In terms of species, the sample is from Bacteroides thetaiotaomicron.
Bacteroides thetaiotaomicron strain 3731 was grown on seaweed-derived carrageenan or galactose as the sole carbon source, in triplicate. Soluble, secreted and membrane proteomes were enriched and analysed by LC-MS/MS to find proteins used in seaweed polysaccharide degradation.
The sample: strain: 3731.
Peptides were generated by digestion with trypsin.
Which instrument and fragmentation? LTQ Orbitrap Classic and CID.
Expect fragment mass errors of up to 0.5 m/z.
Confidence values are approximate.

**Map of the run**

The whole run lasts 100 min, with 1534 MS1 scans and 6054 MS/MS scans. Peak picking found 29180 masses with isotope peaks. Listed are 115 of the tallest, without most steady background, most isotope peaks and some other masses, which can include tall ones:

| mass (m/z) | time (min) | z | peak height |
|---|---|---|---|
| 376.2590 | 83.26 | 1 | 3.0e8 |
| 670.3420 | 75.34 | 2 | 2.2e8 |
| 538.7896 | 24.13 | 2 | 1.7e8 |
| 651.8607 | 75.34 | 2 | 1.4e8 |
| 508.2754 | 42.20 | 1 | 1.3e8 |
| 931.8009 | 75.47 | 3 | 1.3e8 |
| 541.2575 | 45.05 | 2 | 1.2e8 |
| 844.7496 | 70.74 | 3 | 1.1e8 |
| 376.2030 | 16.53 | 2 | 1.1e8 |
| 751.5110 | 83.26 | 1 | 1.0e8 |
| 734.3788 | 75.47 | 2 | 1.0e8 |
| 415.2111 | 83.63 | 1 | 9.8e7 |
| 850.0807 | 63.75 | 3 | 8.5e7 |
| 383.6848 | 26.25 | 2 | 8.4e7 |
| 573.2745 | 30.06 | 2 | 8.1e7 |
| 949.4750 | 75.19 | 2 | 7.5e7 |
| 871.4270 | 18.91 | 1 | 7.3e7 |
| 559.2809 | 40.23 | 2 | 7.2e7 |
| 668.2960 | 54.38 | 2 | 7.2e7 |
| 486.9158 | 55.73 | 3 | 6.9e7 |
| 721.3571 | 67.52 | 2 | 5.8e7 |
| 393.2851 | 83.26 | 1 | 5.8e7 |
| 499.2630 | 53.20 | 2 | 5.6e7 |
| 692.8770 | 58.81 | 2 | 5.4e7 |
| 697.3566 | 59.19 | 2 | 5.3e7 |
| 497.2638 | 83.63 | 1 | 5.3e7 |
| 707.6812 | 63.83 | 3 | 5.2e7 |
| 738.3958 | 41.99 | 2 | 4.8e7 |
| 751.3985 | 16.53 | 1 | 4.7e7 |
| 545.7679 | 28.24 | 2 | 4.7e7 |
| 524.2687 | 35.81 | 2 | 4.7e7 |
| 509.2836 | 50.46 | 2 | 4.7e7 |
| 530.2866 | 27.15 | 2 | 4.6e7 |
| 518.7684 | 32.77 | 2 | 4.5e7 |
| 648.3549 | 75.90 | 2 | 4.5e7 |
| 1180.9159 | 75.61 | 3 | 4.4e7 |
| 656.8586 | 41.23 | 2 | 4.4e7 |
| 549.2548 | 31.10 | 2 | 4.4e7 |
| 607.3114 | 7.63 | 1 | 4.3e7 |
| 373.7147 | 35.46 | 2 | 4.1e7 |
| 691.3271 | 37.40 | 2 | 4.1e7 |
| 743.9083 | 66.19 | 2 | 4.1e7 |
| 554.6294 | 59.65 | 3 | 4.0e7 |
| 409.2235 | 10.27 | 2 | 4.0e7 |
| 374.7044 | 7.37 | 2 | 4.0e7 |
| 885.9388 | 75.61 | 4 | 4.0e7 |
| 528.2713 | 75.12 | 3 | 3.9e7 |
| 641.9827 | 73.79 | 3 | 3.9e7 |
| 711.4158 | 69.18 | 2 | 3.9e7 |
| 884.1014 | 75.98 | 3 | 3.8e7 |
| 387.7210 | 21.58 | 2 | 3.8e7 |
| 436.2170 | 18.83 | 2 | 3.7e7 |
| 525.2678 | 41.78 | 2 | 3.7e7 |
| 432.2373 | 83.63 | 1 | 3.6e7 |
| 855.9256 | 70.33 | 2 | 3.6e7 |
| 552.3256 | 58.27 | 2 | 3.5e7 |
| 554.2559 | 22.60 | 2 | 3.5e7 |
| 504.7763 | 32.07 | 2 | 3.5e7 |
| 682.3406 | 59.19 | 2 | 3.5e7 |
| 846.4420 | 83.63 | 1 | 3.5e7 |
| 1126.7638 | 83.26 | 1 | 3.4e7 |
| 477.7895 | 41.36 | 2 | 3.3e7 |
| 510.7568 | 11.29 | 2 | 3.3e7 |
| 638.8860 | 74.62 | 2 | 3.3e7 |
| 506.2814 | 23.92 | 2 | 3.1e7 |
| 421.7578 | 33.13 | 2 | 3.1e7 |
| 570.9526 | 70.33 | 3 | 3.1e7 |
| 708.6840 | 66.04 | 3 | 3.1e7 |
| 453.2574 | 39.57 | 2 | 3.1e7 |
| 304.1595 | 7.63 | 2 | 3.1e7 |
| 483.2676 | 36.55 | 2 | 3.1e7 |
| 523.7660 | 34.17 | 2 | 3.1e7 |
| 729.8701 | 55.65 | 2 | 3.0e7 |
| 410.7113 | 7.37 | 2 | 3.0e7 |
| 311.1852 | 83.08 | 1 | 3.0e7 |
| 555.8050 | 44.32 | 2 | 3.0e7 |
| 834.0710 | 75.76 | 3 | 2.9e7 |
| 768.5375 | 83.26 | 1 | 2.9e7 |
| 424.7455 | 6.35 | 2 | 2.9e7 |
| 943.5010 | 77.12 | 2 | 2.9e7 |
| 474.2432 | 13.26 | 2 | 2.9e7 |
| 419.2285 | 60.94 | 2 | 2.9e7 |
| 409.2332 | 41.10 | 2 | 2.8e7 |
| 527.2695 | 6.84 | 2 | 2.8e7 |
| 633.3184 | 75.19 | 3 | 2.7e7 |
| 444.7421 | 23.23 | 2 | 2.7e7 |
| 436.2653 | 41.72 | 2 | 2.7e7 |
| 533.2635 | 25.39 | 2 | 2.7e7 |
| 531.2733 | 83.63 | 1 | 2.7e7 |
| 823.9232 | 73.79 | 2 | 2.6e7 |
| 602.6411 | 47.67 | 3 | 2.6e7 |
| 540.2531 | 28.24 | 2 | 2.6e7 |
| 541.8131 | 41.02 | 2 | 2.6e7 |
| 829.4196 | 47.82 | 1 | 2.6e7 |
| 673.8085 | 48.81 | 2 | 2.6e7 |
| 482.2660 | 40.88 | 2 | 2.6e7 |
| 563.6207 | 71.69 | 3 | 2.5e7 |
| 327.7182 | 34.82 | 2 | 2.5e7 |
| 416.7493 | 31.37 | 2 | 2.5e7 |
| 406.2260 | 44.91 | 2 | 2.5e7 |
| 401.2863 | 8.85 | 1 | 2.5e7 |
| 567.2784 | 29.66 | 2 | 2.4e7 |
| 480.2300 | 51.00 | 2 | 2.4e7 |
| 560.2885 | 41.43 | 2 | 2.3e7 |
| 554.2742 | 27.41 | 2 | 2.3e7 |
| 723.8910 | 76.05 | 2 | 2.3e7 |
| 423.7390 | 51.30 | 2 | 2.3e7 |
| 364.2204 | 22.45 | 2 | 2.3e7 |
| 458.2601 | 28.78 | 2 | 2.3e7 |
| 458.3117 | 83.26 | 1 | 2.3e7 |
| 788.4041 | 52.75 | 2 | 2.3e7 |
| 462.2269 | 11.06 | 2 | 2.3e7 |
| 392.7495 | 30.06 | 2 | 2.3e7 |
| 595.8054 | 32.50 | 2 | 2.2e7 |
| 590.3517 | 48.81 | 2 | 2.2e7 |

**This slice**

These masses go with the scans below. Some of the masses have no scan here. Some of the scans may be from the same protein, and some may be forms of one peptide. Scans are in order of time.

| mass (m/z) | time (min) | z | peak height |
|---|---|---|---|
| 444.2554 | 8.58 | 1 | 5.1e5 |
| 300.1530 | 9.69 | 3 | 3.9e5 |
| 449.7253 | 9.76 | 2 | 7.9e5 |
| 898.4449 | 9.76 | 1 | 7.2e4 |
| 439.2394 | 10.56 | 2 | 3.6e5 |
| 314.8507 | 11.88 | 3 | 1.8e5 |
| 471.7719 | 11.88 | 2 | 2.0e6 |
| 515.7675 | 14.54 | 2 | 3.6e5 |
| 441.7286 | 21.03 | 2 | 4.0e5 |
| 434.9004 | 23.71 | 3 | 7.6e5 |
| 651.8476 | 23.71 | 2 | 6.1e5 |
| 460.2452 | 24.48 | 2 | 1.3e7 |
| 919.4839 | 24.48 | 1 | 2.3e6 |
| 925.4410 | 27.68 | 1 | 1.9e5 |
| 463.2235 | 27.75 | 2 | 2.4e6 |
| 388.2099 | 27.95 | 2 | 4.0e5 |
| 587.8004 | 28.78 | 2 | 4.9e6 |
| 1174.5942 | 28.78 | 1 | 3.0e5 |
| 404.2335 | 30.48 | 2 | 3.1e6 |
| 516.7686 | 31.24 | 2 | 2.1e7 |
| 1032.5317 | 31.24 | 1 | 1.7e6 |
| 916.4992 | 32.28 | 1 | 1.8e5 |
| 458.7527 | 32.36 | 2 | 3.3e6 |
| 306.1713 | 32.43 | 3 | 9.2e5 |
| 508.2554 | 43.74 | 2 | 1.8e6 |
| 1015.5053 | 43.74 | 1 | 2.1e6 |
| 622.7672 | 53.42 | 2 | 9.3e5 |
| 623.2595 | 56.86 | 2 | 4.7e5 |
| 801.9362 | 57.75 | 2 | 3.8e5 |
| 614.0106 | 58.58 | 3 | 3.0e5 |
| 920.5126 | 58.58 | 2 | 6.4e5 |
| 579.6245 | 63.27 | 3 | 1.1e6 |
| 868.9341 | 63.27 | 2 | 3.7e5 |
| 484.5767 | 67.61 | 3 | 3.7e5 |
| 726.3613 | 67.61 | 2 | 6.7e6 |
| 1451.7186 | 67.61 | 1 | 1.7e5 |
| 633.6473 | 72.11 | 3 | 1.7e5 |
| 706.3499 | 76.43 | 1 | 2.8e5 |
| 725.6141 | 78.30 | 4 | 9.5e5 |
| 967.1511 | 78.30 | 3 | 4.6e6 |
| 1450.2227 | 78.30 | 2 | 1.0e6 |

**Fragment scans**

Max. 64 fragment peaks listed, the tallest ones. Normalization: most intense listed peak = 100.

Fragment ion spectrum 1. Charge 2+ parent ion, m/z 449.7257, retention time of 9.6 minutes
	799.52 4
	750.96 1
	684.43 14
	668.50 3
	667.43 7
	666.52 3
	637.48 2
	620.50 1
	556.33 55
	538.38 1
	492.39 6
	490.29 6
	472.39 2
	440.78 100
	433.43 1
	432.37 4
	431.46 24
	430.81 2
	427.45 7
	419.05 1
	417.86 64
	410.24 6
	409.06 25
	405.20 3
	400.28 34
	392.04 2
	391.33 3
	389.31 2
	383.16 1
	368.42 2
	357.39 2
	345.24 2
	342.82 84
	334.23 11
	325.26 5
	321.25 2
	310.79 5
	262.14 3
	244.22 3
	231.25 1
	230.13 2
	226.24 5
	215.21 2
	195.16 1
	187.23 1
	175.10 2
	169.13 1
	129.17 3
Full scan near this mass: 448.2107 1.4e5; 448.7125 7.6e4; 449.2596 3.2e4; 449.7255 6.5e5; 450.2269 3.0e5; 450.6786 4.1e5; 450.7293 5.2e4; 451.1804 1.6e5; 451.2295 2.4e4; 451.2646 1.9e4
Match: VDKFM(ox)SR
Confidence: 0.99
Protein: Large ribosomal subunit protein bL31B (rpmE2, Q8A733)
Assignments:
y(2): 262.14
y(3): 409.06
y(4): 556.33
y(5): 684.43
y(5)^2+: 342.82
y(6): 799.52
y(6)^2+: 400.28
b(2): 215.21
b(4): 490.29
y(2)-H2O: 244.22
y(5)-NH3: 667.43
b(3)-H2O: 325.26
b(4)-H2O: 472.39
parent-H2O^2+: 440.78
y(3) M+1: 410.24
y(5)-NH3 M+1: 668.50

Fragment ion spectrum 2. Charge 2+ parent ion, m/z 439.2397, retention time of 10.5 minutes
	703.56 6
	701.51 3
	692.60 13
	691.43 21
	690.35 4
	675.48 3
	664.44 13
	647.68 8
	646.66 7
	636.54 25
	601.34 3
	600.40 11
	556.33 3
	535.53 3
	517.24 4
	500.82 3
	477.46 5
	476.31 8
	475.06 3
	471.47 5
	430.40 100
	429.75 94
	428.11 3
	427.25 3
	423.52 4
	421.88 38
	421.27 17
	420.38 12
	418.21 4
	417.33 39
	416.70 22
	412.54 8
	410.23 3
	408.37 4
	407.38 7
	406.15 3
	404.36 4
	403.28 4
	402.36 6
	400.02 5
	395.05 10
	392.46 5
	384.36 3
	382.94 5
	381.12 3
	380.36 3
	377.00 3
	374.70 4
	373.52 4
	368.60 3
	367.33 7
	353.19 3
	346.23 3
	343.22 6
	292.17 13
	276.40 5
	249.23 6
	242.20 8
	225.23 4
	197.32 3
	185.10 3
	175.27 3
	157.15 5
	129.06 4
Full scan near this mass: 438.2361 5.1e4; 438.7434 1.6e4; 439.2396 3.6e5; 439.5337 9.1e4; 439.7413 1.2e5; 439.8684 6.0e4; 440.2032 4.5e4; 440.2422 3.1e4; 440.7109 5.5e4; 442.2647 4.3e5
Match: LQTSSVSR
Confidence: 0.90
Protein: TonB-dependent receptor (DW780_12710, A0A414HM78)
Assignments:
y(1): 175.27
y(6): 636.54
b(2): 242.20
b(7): 703.56
b(2)-NH3: 225.23
parent-H2O^2+: 429.75

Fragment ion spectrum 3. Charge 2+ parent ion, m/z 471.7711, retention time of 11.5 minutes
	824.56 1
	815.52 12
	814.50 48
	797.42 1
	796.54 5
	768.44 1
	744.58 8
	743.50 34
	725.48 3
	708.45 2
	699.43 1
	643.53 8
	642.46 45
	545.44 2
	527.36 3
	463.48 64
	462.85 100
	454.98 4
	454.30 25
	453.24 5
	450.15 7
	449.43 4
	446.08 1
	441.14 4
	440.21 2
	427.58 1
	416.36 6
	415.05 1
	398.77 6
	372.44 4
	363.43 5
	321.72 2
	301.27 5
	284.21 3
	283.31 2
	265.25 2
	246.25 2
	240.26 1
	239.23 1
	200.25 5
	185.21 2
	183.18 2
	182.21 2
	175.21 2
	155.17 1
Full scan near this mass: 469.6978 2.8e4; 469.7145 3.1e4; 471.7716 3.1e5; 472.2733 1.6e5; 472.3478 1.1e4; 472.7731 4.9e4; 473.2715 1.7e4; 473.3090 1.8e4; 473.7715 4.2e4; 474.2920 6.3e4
Match: KATPEQLR
Confidence: 0.99
Protein: DUF5606 domain-containing protein (BatF92_10640, A0A0P0FHM6)
Assignments:
y(1): 175.21
y(3): 416.36
y(5): 642.46
y(6): 743.50
y(6)^2+: 372.44
y(7): 814.50
b(2): 200.25
b(3): 301.27
y(6)-H2O: 725.48
y(6)-H2O^2+: 363.43
y(7)-H2O: 796.54
y(7)-H2O^2+: 398.77
b(2)-NH3: 183.18
b(3)-H2O: 283.31
b(3)-NH3: 284.21
parent-H2O^2+: 462.85
y(5) M+1: 643.53
y(6) M+1: 744.58
y(7) M+1: 815.52

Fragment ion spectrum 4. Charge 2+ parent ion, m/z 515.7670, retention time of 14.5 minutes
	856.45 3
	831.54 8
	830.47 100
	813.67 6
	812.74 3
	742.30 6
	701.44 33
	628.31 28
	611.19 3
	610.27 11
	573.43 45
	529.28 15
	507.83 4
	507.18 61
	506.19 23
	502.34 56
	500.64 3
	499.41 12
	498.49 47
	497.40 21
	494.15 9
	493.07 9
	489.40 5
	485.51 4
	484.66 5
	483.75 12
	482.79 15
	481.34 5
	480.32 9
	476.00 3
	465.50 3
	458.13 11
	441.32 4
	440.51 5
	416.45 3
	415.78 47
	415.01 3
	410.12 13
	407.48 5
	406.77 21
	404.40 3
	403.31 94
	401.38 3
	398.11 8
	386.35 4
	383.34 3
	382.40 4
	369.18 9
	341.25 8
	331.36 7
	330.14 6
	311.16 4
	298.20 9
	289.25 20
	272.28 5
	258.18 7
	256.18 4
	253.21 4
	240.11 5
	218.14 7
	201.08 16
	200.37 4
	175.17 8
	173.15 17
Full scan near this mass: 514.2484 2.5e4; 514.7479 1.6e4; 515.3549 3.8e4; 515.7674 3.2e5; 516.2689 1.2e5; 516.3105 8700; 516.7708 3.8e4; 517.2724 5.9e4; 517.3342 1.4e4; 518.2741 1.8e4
Match: TVEQAVNNR
Confidence: 0.99
Protein: TonB-dependent receptor (DW780_12710, A0A414HM78)
Assignments:
y(1): 175.17
y(2): 289.25
y(3): 403.31
y(4): 502.34
y(5): 573.43
y(6): 701.44
y(7): 830.47
y(7)^2+: 415.78
b(2): 201.08
b(3): 330.14
b(5): 529.28
b(6): 628.31
b(8): 856.45
y(2)-NH3: 272.28
y(7)-H2O^2+: 406.77
a(2): 173.15
parent-H2O^2+: 507.18
y(3) M+1: 404.40
y(7) M+1: 831.54

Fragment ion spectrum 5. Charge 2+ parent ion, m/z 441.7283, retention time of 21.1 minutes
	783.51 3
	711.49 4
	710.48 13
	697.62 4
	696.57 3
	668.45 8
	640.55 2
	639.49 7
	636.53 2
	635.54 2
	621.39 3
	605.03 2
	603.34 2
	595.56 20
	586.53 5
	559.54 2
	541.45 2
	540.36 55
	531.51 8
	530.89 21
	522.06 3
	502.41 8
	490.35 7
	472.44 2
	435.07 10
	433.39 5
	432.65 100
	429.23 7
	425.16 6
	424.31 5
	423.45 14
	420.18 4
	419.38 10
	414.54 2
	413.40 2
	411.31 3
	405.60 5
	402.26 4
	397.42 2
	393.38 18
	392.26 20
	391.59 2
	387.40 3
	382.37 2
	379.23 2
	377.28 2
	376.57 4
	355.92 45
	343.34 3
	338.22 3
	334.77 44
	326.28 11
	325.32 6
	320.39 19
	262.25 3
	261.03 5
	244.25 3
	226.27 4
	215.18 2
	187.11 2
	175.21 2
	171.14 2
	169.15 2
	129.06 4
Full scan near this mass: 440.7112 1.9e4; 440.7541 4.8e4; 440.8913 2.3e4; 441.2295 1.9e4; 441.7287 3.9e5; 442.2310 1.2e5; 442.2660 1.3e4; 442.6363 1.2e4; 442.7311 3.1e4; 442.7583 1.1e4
Relative to scan 1, this peptide measures about 15.99 Da lighter. The peaks in common include scan 1's b(2) and b(4). Shifted by that mass, divided by the ion's charge: that scan's y(4) to 540.36, y(5) to 668.45, y(5)^2+ to 334.77, y(6) to 783.51, y(6)^2+ to 392.26.
Match: VDKFMSR
Confidence: 0.99
Protein: Large ribosomal subunit protein bL31B (rpmE2, Q8A733)
Assignments:
y(1): 175.21
y(4): 540.36
y(5): 668.45
y(5)^2+: 334.77
y(6): 783.51
y(6)^2+: 392.26
b(2): 215.18
b(3): 343.34
b(4): 490.35
b(5): 621.39
y(2)-H2O: 244.25
b(3)-H2O: 325.32
b(3)-NH3: 326.28
b(4)-H2O: 472.44
parent-H2O^2+: 432.65
y(4) M+1: 541.45

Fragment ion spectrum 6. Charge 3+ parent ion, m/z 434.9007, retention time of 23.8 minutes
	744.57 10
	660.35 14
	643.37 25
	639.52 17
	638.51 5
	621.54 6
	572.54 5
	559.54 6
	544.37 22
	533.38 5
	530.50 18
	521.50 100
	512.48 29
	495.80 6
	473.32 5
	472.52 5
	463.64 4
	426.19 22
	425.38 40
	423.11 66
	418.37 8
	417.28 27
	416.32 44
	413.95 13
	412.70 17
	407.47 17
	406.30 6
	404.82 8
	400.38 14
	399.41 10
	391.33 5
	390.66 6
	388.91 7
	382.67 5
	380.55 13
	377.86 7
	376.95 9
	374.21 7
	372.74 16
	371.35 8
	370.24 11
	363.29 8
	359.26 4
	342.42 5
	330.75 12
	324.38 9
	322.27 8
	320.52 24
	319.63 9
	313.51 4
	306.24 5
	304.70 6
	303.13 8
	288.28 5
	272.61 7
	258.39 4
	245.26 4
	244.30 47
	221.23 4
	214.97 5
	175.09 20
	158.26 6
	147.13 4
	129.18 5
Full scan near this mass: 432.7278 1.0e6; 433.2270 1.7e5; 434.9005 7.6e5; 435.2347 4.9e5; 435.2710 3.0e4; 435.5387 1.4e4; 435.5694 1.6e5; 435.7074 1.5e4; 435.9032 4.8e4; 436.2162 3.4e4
Match: KENTAVTSIDPK
Confidence: 0.99
Protein: DUF5606 domain-containing protein (BatF92_10640, A0A0P0FHM6)
Assignments:
y(1): 147.13
y(2): 244.30
y(3): 359.26
y(5): 559.54
y(6): 660.35
y(6)^2+: 330.75
y(7)^2+: 380.55
b(2): 258.39
b(5): 544.37
b(6): 643.37
b(7): 744.57
b(7)^2+: 372.74
b(10)^2+: 530.50
b(10)-H2O^2+: 521.50

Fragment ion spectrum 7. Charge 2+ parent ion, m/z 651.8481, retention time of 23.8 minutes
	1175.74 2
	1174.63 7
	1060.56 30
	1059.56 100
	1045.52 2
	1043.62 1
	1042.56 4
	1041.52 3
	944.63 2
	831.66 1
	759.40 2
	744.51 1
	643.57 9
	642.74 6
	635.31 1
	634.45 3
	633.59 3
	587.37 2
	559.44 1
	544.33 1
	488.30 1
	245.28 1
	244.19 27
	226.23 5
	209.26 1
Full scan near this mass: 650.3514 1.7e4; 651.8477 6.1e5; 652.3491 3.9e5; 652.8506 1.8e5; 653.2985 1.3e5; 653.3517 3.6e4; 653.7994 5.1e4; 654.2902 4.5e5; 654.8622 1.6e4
Same neutral mass as scan 6, at another charge and at about the same time. Shared peaks include that scan's b(5), b(7), y(2) and y(5).
Match: KENTAVTSIDPK
Confidence: 0.99
Protein: DUF5606 domain-containing protein (BatF92_10640, A0A0P0FHM6)
Assignments:
y(2): 244.19
y(5): 559.44
y(10): 1045.52
y(11): 1174.63
b(5): 544.33
b(7): 744.51
b(9): 944.63
b(10): 1059.56
y(2)-H2O: 226.23
b(10)-H2O: 1041.52
b(10)-NH3: 1042.56
b(10)-NH3 M+1: 1043.62
b(10) M+1: 1060.56
y(11) M+1: 1175.74

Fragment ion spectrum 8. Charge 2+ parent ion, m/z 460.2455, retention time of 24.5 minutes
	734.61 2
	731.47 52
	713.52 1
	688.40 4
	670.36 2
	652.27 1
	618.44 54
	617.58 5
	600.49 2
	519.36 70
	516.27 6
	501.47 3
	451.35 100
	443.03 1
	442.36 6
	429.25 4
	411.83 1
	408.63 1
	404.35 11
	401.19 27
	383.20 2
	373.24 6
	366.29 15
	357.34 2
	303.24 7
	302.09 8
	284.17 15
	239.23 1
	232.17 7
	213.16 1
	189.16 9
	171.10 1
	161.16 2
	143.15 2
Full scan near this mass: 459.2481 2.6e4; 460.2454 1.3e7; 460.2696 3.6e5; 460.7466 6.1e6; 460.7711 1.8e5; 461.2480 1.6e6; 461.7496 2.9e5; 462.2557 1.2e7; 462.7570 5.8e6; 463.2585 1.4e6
Match: STLVDTAGR
Confidence: 0.99
Protein: Large ribosomal subunit protein bL31B (rpmE2, Q8A733)
Assignments:
y(2): 232.17
y(3): 303.24
y(4): 404.35
y(5): 519.36
y(6): 618.44
y(7): 731.47
y(7)^2+: 366.29
b(2): 189.16
b(3): 302.09
b(4): 401.19
b(5): 516.27
b(7): 688.40
b(2)-H2O: 171.10
b(3)-H2O: 284.17
b(7)-H2O: 670.36
a(2): 161.16
parent-H2O^2+: 451.35

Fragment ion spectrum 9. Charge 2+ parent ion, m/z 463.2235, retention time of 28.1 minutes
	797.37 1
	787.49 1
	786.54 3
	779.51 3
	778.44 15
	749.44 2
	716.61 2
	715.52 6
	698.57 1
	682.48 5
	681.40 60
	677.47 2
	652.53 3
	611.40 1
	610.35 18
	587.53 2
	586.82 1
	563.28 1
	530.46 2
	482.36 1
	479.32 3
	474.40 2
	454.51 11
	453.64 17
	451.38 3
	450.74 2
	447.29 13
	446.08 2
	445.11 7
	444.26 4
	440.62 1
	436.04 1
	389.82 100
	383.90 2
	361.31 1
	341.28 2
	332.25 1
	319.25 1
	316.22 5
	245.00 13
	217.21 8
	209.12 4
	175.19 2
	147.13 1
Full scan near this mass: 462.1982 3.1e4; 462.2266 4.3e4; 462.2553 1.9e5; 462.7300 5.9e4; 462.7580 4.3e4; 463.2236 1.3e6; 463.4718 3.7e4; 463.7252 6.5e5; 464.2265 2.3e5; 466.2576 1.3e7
Match: FPAYGNEK
Confidence: 0.99
Protein: DUF5606 domain-containing protein (BatF92_10640, A0A0P0FHM6)
Assignments:
y(4): 447.29
y(5): 610.35
y(6): 681.40
y(6)^2+: 341.28
y(7): 778.44
y(7)^2+: 389.82
b(2): 245.00
b(3): 316.22
b(4): 479.32
a(2): 217.21
a(4): 451.38
y(5) M+1: 611.40
y(6) M+1: 682.48

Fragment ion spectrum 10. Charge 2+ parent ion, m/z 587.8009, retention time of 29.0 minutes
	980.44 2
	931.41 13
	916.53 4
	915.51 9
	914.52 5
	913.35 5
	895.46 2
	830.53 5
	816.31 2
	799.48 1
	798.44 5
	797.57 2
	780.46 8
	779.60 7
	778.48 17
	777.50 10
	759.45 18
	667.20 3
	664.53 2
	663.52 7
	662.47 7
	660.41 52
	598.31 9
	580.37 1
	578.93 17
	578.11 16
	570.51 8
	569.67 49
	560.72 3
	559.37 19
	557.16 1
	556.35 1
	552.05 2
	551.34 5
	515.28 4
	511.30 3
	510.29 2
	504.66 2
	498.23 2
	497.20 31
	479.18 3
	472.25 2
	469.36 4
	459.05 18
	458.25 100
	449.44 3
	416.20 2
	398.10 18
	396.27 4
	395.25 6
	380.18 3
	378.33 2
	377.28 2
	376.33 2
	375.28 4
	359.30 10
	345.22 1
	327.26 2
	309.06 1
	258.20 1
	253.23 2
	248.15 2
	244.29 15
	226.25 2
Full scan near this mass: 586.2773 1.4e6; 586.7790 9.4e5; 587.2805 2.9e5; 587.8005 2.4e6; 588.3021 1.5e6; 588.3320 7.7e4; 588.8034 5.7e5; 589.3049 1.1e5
Relative to scan 6, this peptide measures about 128.09 Da lighter. Shared peaks include that scan's y(3), y(5) and y(6). Shifted by that mass: that scan's b(6) to 515.28 (b(5) here).
Match: ENTAVTSIDPK
Confidence: 0.99
Protein: DUF5606 domain-containing protein (BatF92_10640, A0A0P0FHM6)
Assignments:
y(3): 359.30
y(4): 472.25
y(5): 559.37
y(6): 660.41
y(7): 759.45
y(8): 830.53
b(5): 515.28
b(8): 816.31
b(3)-H2O: 327.26
b(4)-H2O: 398.10
b(5)-H2O: 497.20
b(6)-H2O: 598.31
b(8)-H2O: 798.44
y(2) or b(2): 244.29
b(9) or y(9): 931.41
parent-H2O^2+: 578.93

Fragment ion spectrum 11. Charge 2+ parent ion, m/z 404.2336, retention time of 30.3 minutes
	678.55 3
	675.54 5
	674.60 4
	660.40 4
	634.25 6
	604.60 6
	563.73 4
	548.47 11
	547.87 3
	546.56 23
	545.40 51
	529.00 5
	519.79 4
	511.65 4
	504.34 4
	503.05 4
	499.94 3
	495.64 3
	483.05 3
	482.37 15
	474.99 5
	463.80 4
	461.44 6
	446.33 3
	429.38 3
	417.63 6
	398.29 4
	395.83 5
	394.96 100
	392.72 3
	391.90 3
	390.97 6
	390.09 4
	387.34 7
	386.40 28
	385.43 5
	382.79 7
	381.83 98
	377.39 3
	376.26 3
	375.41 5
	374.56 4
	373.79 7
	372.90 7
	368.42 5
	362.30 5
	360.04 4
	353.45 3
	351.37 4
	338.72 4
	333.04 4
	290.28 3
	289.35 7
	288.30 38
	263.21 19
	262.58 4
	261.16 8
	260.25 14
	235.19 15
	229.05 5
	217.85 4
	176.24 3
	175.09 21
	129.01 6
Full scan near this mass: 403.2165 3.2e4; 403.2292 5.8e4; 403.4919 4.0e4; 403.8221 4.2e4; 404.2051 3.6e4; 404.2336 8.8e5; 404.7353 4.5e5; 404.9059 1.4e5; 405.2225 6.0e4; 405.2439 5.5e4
Match: VYVADIK
Confidence: 0.40
Not ruled out: another sequence or form [0.60]
Protein: DUF5606 domain-containing protein (BatF92_10640, A0A0P0FHM6), if the peptide is right
Assignments:
y(2): 260.25
y(3): 375.41
y(4): 446.33
y(5): 545.40
b(2): 263.21
b(3): 362.30
b(5): 548.47
a(2): 235.19
parent-H2O^2+: 394.96
y(5) M+1: 546.56

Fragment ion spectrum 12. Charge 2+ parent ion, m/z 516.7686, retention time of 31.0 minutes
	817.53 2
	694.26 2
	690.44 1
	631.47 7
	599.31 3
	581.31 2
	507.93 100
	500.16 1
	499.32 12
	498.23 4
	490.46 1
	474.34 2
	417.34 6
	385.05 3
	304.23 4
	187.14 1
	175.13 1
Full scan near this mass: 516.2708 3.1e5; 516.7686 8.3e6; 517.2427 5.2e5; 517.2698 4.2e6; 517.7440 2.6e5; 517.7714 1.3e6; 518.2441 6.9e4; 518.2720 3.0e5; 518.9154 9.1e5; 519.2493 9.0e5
Match: QSGELTLER
Confidence: 0.99
Protein: Thioredoxin (KQP74_22420, A0AB38UCP7)
Assignments:
y(1): 175.13
y(2): 304.23
y(3): 417.34
y(5): 631.47
y(7): 817.53
b(5)-NH3: 498.23
b(6)-NH3: 599.31
parent-H2O^2+: 507.93

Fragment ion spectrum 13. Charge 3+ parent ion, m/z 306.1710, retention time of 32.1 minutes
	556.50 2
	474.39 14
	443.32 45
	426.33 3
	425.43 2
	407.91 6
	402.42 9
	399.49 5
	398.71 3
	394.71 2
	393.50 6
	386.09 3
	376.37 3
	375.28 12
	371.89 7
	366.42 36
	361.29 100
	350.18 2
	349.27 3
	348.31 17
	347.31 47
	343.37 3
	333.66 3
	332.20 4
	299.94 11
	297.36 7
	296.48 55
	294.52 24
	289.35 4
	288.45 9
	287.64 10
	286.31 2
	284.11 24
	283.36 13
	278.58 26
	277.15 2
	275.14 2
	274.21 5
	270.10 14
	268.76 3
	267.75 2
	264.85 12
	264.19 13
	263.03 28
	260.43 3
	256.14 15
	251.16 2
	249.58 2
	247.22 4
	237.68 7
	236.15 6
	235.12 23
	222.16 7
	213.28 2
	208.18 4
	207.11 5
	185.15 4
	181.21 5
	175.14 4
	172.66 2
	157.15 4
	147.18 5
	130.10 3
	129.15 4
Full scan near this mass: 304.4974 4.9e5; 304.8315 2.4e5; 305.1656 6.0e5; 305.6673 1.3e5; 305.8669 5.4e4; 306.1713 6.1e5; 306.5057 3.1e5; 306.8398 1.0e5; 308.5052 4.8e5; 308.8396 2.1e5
Match: KGEQLWR
Confidence: 0.95
Protein: Thioredoxin (KQP74_22420, A0AB38UCP7)
Assignments:
y(1): 175.14
y(2): 361.29
y(3): 474.39
y(5)^2+: 366.42
b(4): 443.32
b(5): 556.50
b(5)^2+: 278.58

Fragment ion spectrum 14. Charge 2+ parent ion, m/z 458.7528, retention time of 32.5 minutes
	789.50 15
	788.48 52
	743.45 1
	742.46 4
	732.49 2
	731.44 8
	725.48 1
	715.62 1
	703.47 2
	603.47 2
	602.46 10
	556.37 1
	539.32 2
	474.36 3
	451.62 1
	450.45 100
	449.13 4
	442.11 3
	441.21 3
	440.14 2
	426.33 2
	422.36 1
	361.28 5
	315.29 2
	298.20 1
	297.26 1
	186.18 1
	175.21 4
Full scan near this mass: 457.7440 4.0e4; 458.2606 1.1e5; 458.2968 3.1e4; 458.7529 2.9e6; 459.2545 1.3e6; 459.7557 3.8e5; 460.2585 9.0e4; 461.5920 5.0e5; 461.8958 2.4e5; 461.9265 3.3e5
The same neutral mass as scan 13, in a different charge state and at about the same time. The peaks in common include scan 13's b(5), y(1), y(2) and y(3).
Match: KGEQLWR
Confidence: 0.99
Protein: Thioredoxin (KQP74_22420, A0AB38UCP7)
Assignments:
y(1): 175.21
y(2): 361.28
y(3): 474.36
y(4): 602.46
y(5): 731.44
y(6): 788.48
b(3): 315.29
b(5): 556.37
b(6): 742.46
b(3)-H2O: 297.26
b(3)-NH3: 298.20
y(4) M+1: 603.47
y(5) M+1: 732.49
b(6) M+1: 743.45
y(6) M+1: 789.50

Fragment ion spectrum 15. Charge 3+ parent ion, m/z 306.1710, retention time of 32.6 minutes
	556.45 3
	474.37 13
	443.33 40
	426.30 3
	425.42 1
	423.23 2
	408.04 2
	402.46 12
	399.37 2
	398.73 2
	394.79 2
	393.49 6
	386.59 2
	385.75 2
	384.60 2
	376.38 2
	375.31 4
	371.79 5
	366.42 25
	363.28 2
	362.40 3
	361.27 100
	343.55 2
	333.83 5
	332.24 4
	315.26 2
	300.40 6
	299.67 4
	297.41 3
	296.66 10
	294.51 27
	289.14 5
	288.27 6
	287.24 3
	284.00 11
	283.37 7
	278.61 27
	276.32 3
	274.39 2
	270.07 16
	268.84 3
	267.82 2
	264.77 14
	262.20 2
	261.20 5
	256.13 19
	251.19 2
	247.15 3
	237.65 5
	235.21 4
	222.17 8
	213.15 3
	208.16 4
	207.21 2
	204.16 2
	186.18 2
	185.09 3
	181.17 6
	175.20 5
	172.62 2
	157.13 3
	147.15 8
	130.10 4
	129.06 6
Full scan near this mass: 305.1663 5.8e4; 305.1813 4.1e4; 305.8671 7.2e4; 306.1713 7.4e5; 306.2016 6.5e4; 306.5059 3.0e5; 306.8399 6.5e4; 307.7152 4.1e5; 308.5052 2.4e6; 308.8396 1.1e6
Same precursor as scan 13. The peaks in common include that scan's b(4), b(5), b(5)^2+, y(1), y(2), y(3) and y(5)^2+.
Match: KGEQLWR
Confidence: 0.99
Protein: Thioredoxin (KQP74_22420, A0AB38UCP7)
Assignments:
y(1): 175.20
y(2): 361.27
y(3): 474.37
y(5)^2+: 366.42
b(4): 443.33
b(4)^2+: 222.17
b(5): 556.45
b(5)^2+: 278.61
a(3): 287.24
b(5)-H2O^2+ or b(5)-NH3^2+: 270.07
y(2) M+1: 362.40

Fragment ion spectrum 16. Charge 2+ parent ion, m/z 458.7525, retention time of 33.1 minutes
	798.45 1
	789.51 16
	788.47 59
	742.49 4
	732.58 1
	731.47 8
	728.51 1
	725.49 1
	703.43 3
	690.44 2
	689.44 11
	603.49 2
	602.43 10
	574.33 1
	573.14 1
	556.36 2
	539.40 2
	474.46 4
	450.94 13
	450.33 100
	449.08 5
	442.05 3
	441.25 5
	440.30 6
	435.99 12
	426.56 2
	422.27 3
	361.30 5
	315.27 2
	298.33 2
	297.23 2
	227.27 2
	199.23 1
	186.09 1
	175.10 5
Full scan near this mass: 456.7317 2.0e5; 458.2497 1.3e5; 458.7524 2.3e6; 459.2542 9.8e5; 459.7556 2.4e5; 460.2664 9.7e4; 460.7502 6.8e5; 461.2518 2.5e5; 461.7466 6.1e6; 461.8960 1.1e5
Same precursor as scan 14. Recurring here: scan 14's b(5), b(6), y(1), y(2), y(3), y(4), y(5) and y(6).
Match: KGEQLWR
Confidence: 0.99
Protein: Thioredoxin (KQP74_22420, A0AB38UCP7)
Assignments:
y(1): 175.10
y(2): 361.30
y(3): 474.46
y(4): 602.43
y(5): 731.47
y(6): 788.47
b(3): 315.27
b(5): 556.36
b(6): 742.49
b(3)-H2O: 297.23
b(5)-NH3: 539.40
y(4) M+1: 603.49
y(5) M+1: 732.58
y(6) M+1: 789.51

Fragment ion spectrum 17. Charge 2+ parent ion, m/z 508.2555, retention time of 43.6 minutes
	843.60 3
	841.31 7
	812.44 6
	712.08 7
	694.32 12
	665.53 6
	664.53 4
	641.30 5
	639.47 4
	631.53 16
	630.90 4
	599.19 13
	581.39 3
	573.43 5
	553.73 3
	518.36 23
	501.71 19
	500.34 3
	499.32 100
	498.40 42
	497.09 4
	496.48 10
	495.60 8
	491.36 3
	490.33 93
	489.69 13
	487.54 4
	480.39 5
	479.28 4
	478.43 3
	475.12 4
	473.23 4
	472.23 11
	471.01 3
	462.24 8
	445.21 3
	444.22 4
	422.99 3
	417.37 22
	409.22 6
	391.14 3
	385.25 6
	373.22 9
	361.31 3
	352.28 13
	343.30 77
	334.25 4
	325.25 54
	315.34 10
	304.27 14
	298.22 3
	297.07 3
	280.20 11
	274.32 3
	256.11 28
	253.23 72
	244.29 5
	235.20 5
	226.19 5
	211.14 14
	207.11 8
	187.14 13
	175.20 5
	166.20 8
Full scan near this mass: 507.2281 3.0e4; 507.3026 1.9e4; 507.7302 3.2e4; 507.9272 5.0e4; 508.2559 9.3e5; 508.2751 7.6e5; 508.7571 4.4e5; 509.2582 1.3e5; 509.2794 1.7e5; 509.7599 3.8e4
Compared with scan 12, this peptide measures about 17.03 Da lighter. Recurring here: scan 12's y(1), y(2), y(3) and y(5).
Match: (pyro)-QSGELTLER
Confidence: 0.99
Protein: Thioredoxin (KQP74_22420, A0AB38UCP7)
Assignments:
y(1): 175.20
y(2): 304.27
y(3): 417.37
y(4): 518.36
y(5): 631.53
b(3): 256.11
b(4): 385.25
b(5): 498.40
b(6): 599.19
b(5)-H2O: 480.39
b(6)-H2O: 581.39
b(7)-H2O: 694.32
parent-H2O^2+: 499.32

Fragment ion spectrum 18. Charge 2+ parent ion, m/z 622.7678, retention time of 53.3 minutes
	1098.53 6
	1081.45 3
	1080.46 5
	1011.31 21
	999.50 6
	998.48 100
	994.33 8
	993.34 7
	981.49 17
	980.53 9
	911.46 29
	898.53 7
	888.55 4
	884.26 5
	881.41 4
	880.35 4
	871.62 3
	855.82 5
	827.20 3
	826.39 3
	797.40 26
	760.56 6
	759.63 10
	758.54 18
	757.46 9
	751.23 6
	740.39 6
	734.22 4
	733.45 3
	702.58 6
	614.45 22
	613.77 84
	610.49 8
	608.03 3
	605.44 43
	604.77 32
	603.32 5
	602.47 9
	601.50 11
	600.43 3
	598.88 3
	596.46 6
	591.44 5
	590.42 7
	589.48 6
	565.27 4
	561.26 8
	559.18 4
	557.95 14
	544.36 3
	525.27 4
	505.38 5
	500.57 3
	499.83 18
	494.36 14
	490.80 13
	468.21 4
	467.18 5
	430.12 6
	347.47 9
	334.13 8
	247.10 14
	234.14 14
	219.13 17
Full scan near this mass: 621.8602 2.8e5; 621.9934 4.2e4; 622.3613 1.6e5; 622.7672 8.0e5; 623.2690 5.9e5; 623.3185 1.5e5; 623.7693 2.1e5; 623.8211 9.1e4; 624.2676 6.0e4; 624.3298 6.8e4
Match: DMSNGDMFLSK
Confidence: 0.99
Protein: Large ribosomal subunit protein bL31B (rpmE2, Q8A733)
Assignments:
y(2): 234.14
y(4): 494.36
y(6): 740.39
y(7): 797.40
y(8): 911.46
y(9): 998.48
y(9)^2+: 499.83
y(10)^2+: 565.27
b(2): 247.10
b(3): 334.13
b(7): 751.23
b(9): 1011.31
b(10): 1098.53
y(9)-H2O: 980.53
y(9)-NH3: 981.49
y(9)-H2O^2+: 490.80
b(4)-H2O: 430.12
b(7)-NH3: 734.22
b(8)-H2O: 880.35
b(9)-H2O: 993.34
b(9)-NH3: 994.33
b(10)-H2O: 1080.46
a(2): 219.13
parent-H2O^2+: 613.77
y(9) M+1: 999.50

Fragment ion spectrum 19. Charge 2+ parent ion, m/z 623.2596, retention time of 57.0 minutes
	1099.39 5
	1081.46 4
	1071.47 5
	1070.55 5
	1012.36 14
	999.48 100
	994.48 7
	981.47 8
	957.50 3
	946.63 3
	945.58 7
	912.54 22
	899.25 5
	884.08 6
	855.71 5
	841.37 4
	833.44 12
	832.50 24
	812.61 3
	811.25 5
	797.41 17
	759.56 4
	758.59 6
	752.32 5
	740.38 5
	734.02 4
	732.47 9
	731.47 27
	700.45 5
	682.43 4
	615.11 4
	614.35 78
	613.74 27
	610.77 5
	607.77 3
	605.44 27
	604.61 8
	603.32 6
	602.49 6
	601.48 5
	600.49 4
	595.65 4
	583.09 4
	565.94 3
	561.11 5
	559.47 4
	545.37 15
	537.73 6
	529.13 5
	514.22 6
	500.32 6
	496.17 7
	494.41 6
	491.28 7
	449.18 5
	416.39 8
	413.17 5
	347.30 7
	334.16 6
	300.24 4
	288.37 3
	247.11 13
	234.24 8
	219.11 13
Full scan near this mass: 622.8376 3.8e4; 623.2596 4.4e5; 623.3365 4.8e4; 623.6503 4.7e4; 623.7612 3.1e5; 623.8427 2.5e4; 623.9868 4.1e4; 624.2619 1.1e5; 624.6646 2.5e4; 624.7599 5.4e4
Relative to scan 18, this peptide measures about 0.98 Da heavier. Recurring here: that scan's b(2), b(3), y(2), y(4), y(6) and y(7).
Match: DMSN(deam)GDMFLSK
Confidence: 0.99
Protein: Large ribosomal subunit protein bL31B (rpmE2, Q8A733)
Assignments:
y(2): 234.24
y(3): 347.30
y(4): 494.41
y(6): 740.38
y(7): 797.41
y(8): 912.54
y(9): 999.48
b(2): 247.11
b(3): 334.16
b(4): 449.18
b(7): 752.32
b(8): 899.25
b(9): 1012.36
b(10): 1099.39
y(9)-H2O: 981.47
b(9)-H2O: 994.48
b(10)-H2O: 1081.46
a(2): 219.11
a(10): 1071.47
parent-H2O^2+: 614.35

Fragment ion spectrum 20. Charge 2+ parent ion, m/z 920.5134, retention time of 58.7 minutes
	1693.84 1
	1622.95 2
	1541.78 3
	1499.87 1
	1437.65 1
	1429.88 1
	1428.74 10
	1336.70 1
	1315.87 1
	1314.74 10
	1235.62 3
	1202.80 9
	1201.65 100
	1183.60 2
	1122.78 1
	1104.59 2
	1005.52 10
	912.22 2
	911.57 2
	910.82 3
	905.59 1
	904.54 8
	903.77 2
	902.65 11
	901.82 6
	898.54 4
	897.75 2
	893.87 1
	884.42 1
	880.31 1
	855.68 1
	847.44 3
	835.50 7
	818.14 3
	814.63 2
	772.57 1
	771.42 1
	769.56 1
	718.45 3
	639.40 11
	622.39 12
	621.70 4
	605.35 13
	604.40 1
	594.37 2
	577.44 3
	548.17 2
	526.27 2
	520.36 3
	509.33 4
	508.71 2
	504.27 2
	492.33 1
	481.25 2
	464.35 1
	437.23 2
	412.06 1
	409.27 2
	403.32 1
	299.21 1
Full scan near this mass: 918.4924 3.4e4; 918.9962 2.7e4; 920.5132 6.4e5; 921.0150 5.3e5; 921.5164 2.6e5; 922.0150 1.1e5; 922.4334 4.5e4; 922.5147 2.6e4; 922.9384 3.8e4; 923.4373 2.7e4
Match: IGQLNLPVTGEITTGQAK
Confidence: 0.99
Protein: Periplasmic beta-glucosidase (bglX, A0A7J5JNP8)
Assignments:
y(5): 504.27
y(6): 605.35
y(8): 847.44
y(9): 904.54
y(10): 1005.52
y(12): 1201.65
y(13): 1314.74
y(14): 1428.74
y(15): 1541.78
b(3): 299.21
b(5): 526.27
b(6): 639.40
b(8): 835.50
b(12): 1235.62
y(12)-H2O: 1183.60
b(5)-NH3: 509.33
b(6)-NH3: 622.39
y(9) M+1: 905.59
y(12) M+1: 1202.80
y(13) M+1: 1315.87
y(14) M+1: 1429.88

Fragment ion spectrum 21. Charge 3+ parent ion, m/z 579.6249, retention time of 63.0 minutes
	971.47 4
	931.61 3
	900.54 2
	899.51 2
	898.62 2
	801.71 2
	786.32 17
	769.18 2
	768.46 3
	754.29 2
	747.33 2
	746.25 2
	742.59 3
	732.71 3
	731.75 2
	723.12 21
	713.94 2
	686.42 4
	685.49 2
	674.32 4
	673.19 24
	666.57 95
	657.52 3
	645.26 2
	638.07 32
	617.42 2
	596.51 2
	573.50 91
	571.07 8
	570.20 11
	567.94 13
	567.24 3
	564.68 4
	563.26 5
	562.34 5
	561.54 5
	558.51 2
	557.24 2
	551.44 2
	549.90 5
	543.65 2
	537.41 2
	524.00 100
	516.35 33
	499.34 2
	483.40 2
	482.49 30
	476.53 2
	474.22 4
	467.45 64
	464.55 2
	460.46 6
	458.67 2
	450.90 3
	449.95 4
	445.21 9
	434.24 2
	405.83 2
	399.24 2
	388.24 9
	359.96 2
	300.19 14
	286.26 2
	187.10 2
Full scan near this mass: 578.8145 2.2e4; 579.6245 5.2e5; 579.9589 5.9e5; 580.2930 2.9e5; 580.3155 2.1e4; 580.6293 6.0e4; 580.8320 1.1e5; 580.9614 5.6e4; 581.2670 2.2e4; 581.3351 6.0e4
Match: EYLGEVLPNFDRER
Confidence: 0.99
Protein: DUF5606 domain-containing protein (BatF92_10640, A0A0P0FHM6)
Assignments:
y(3): 460.46
y(7)^2+: 467.45
y(8)^2+: 524.00
y(9)^2+: 573.50
y(10)^2+: 638.07
y(11)^2+: 666.57
y(12)^2+: 723.12
y(12)^3+: 482.49
y(4)-H2O: 557.24
b(3)-H2O: 388.24
b(4)-H2O: 445.21
b(6)-H2O: 673.19
b(7)-H2O: 786.32
b(9)-H2O^2+: 499.34
b(6)-H2O M+1: 674.32

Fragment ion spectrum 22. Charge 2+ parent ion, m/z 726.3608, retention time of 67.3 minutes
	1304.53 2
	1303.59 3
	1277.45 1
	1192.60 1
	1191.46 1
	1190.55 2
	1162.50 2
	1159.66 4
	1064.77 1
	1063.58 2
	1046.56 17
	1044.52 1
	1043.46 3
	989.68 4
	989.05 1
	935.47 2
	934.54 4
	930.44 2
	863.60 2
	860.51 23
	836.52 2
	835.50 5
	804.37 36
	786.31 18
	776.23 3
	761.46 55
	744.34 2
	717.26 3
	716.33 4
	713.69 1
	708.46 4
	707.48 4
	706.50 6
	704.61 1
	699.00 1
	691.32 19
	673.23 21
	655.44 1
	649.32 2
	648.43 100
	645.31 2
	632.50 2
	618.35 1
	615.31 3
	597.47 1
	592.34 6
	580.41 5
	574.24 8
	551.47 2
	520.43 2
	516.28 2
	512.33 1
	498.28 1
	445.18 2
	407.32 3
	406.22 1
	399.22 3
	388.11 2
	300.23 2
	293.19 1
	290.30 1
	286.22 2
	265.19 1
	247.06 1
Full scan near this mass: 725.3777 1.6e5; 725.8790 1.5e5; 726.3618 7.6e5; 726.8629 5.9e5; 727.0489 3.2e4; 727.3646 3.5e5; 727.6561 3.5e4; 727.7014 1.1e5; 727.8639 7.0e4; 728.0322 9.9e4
Match: EYLGEVLPNFDR
Confidence: 0.99
Protein: DUF5606 domain-containing protein (BatF92_10640, A0A0P0FHM6)
Assignments:
y(5): 648.43
y(6): 761.46
y(7): 860.51
y(8): 989.68
y(9): 1046.56
y(10): 1159.66
y(10)^2+: 580.41
b(5): 592.34
b(6): 691.32
b(7): 804.37
y(6)-NH3: 744.34
b(5)-H2O: 574.24
b(6)-H2O: 673.23
b(7)-H2O: 786.31
y(5) M+1: 649.32

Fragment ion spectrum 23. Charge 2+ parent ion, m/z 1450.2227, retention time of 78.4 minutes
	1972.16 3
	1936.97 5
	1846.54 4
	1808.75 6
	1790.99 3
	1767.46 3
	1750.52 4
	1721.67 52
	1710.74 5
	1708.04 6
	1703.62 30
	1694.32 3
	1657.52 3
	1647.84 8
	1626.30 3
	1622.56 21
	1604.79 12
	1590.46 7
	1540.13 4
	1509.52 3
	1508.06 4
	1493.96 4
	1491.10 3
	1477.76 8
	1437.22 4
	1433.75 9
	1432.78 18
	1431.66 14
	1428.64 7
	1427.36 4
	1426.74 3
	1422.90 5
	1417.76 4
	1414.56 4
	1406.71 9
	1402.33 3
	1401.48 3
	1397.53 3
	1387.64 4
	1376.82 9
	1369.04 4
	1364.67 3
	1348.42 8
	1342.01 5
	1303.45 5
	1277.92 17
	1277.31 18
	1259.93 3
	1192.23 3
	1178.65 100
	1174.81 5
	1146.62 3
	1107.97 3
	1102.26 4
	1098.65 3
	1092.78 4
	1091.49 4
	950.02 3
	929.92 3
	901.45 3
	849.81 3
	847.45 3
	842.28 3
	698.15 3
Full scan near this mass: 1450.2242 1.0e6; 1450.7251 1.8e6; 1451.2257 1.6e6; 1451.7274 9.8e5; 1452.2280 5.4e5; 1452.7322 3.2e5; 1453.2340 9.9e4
Match: IISLADIAMYTDDAEVPLYDVLEAMK
Confidence: 0.90
Protein: DUF5606 domain-containing protein (BatF92_10640, A0A0P0FHM6)
Assignments:
y(10): 1178.65
y(11): 1277.92
y(12): 1406.71
y(13): 1477.76
y(16): 1808.75
b(10): 1091.49
b(15): 1622.56
b(16): 1721.67
b(11)-H2O: 1174.81
b(15)-H2O: 1604.79
b(16)-H2O: 1703.62

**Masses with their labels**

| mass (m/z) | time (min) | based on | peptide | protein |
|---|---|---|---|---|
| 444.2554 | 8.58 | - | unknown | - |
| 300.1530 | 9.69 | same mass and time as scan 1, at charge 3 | VDKFM(ox)SR | rpmE2 |
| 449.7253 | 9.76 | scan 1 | VDKFM(ox)SR | rpmE2 |
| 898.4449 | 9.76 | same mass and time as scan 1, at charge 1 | VDKFM(ox)SR | rpmE2 |
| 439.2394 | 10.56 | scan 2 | LQTSSVSR | TonB-dependent receptor (A0A414HM78) |
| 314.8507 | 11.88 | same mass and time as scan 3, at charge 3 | KATPEQLR | DUF5606 domain-containing protein (A0A0P0FHM6) |
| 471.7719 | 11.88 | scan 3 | KATPEQLR | DUF5606 domain-containing protein (A0A0P0FHM6) |
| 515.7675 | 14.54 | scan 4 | TVEQAVNNR | TonB-dependent receptor (A0A414HM78) |
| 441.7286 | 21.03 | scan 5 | VDKFMSR | rpmE2 |
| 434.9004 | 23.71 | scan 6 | KENTAVTSIDPK | DUF5606 domain-containing protein (A0A0P0FHM6) |
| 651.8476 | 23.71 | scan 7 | KENTAVTSIDPK | DUF5606 domain-containing protein (A0A0P0FHM6) |
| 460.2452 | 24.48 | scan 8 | STLVDTAGR | rpmE2 |
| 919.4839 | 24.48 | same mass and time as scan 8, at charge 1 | STLVDTAGR | rpmE2 |
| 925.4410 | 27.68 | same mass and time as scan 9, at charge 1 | FPAYGNEK | DUF5606 domain-containing protein (A0A0P0FHM6) |
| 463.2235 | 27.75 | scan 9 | FPAYGNEK | DUF5606 domain-containing protein (A0A0P0FHM6) |
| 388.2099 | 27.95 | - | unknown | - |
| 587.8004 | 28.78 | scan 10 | ENTAVTSIDPK | DUF5606 domain-containing protein (A0A0P0FHM6) |
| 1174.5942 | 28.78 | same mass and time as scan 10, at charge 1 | ENTAVTSIDPK | DUF5606 domain-containing protein (A0A0P0FHM6) |
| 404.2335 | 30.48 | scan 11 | VYVADIK (only a guess) | DUF5606 domain-containing protein (A0A0P0FHM6), if the peptide is right |
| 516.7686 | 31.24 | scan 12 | QSGELTLER | Thioredoxin (A0AB38UCP7) |
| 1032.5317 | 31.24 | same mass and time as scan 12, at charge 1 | QSGELTLER | Thioredoxin (A0AB38UCP7) |
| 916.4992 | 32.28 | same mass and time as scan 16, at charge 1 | KGEQLWR | Thioredoxin (A0AB38UCP7) |
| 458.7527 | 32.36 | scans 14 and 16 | KGEQLWR | Thioredoxin (A0AB38UCP7) |
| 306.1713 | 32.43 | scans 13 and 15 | KGEQLWR | Thioredoxin (A0AB38UCP7) |
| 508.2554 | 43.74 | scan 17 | (pyro)-QSGELTLER | Thioredoxin (A0AB38UCP7) |
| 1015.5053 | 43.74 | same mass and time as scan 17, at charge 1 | (pyro)-QSGELTLER | Thioredoxin (A0AB38UCP7) |
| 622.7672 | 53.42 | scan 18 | DMSNGDMFLSK | rpmE2 |
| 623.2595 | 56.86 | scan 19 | DMSN(deam)GDMFLSK | rpmE2 |
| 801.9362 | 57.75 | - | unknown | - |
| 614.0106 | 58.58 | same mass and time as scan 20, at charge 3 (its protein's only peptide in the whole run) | IGQLNLPVTGEITTGQAK | bglX (rests on one peptide) |
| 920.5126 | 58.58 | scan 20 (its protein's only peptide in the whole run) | IGQLNLPVTGEITTGQAK | bglX (rests on one peptide) |
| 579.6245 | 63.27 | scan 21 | EYLGEVLPNFDRER | DUF5606 domain-containing protein (A0A0P0FHM6) |
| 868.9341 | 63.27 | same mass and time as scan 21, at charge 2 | EYLGEVLPNFDRER | DUF5606 domain-containing protein (A0A0P0FHM6) |
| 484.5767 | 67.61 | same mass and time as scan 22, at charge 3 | EYLGEVLPNFDR | DUF5606 domain-containing protein (A0A0P0FHM6) |
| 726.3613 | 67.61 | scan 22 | EYLGEVLPNFDR | DUF5606 domain-containing protein (A0A0P0FHM6) |
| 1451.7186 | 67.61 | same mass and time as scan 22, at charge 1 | EYLGEVLPNFDR | DUF5606 domain-containing protein (A0A0P0FHM6) |
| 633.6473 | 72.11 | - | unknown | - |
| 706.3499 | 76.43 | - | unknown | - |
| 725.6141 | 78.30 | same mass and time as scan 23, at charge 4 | IISLADIAMYTDDAEVPLYDVLEAMK | DUF5606 domain-containing protein (A0A0P0FHM6) |
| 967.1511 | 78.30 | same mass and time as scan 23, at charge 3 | IISLADIAMYTDDAEVPLYDVLEAMK | DUF5606 domain-containing protein (A0A0P0FHM6) |
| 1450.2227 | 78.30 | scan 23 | IISLADIAMYTDDAEVPLYDVLEAMK | DUF5606 domain-containing protein (A0A0P0FHM6) |

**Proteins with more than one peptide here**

- Scans 1, 5, 8, 18 and 19: 3 peptides of Large ribosomal subunit protein bL31B (rpmE2, Q8A733). These scans cover residues 17-27 and 62-77 of its 84 residues.
- Scans 2 and 4: 2 peptides of TonB-dependent receptor (DW780_12710, A0A414HM78). These scans cover residues 82-90 and 135-142 of its 1042 residues.
- Scans 3, 6, 7, 9, 10, 21, 22 and 23: 7 peptides of DUF5606 domain-containing protein (BatF92_10640, A0A0P0FHM6). These scans cover residues 37-70 and 72-105 of its 144 residues. Scan 11 may belong here too.
- Scans 12, 13, 14, 15, 16 and 17: 2 peptides of Thioredoxin (KQP74_22420, A0AB38UCP7). These scans cover residues 82-97 of its 107 residues.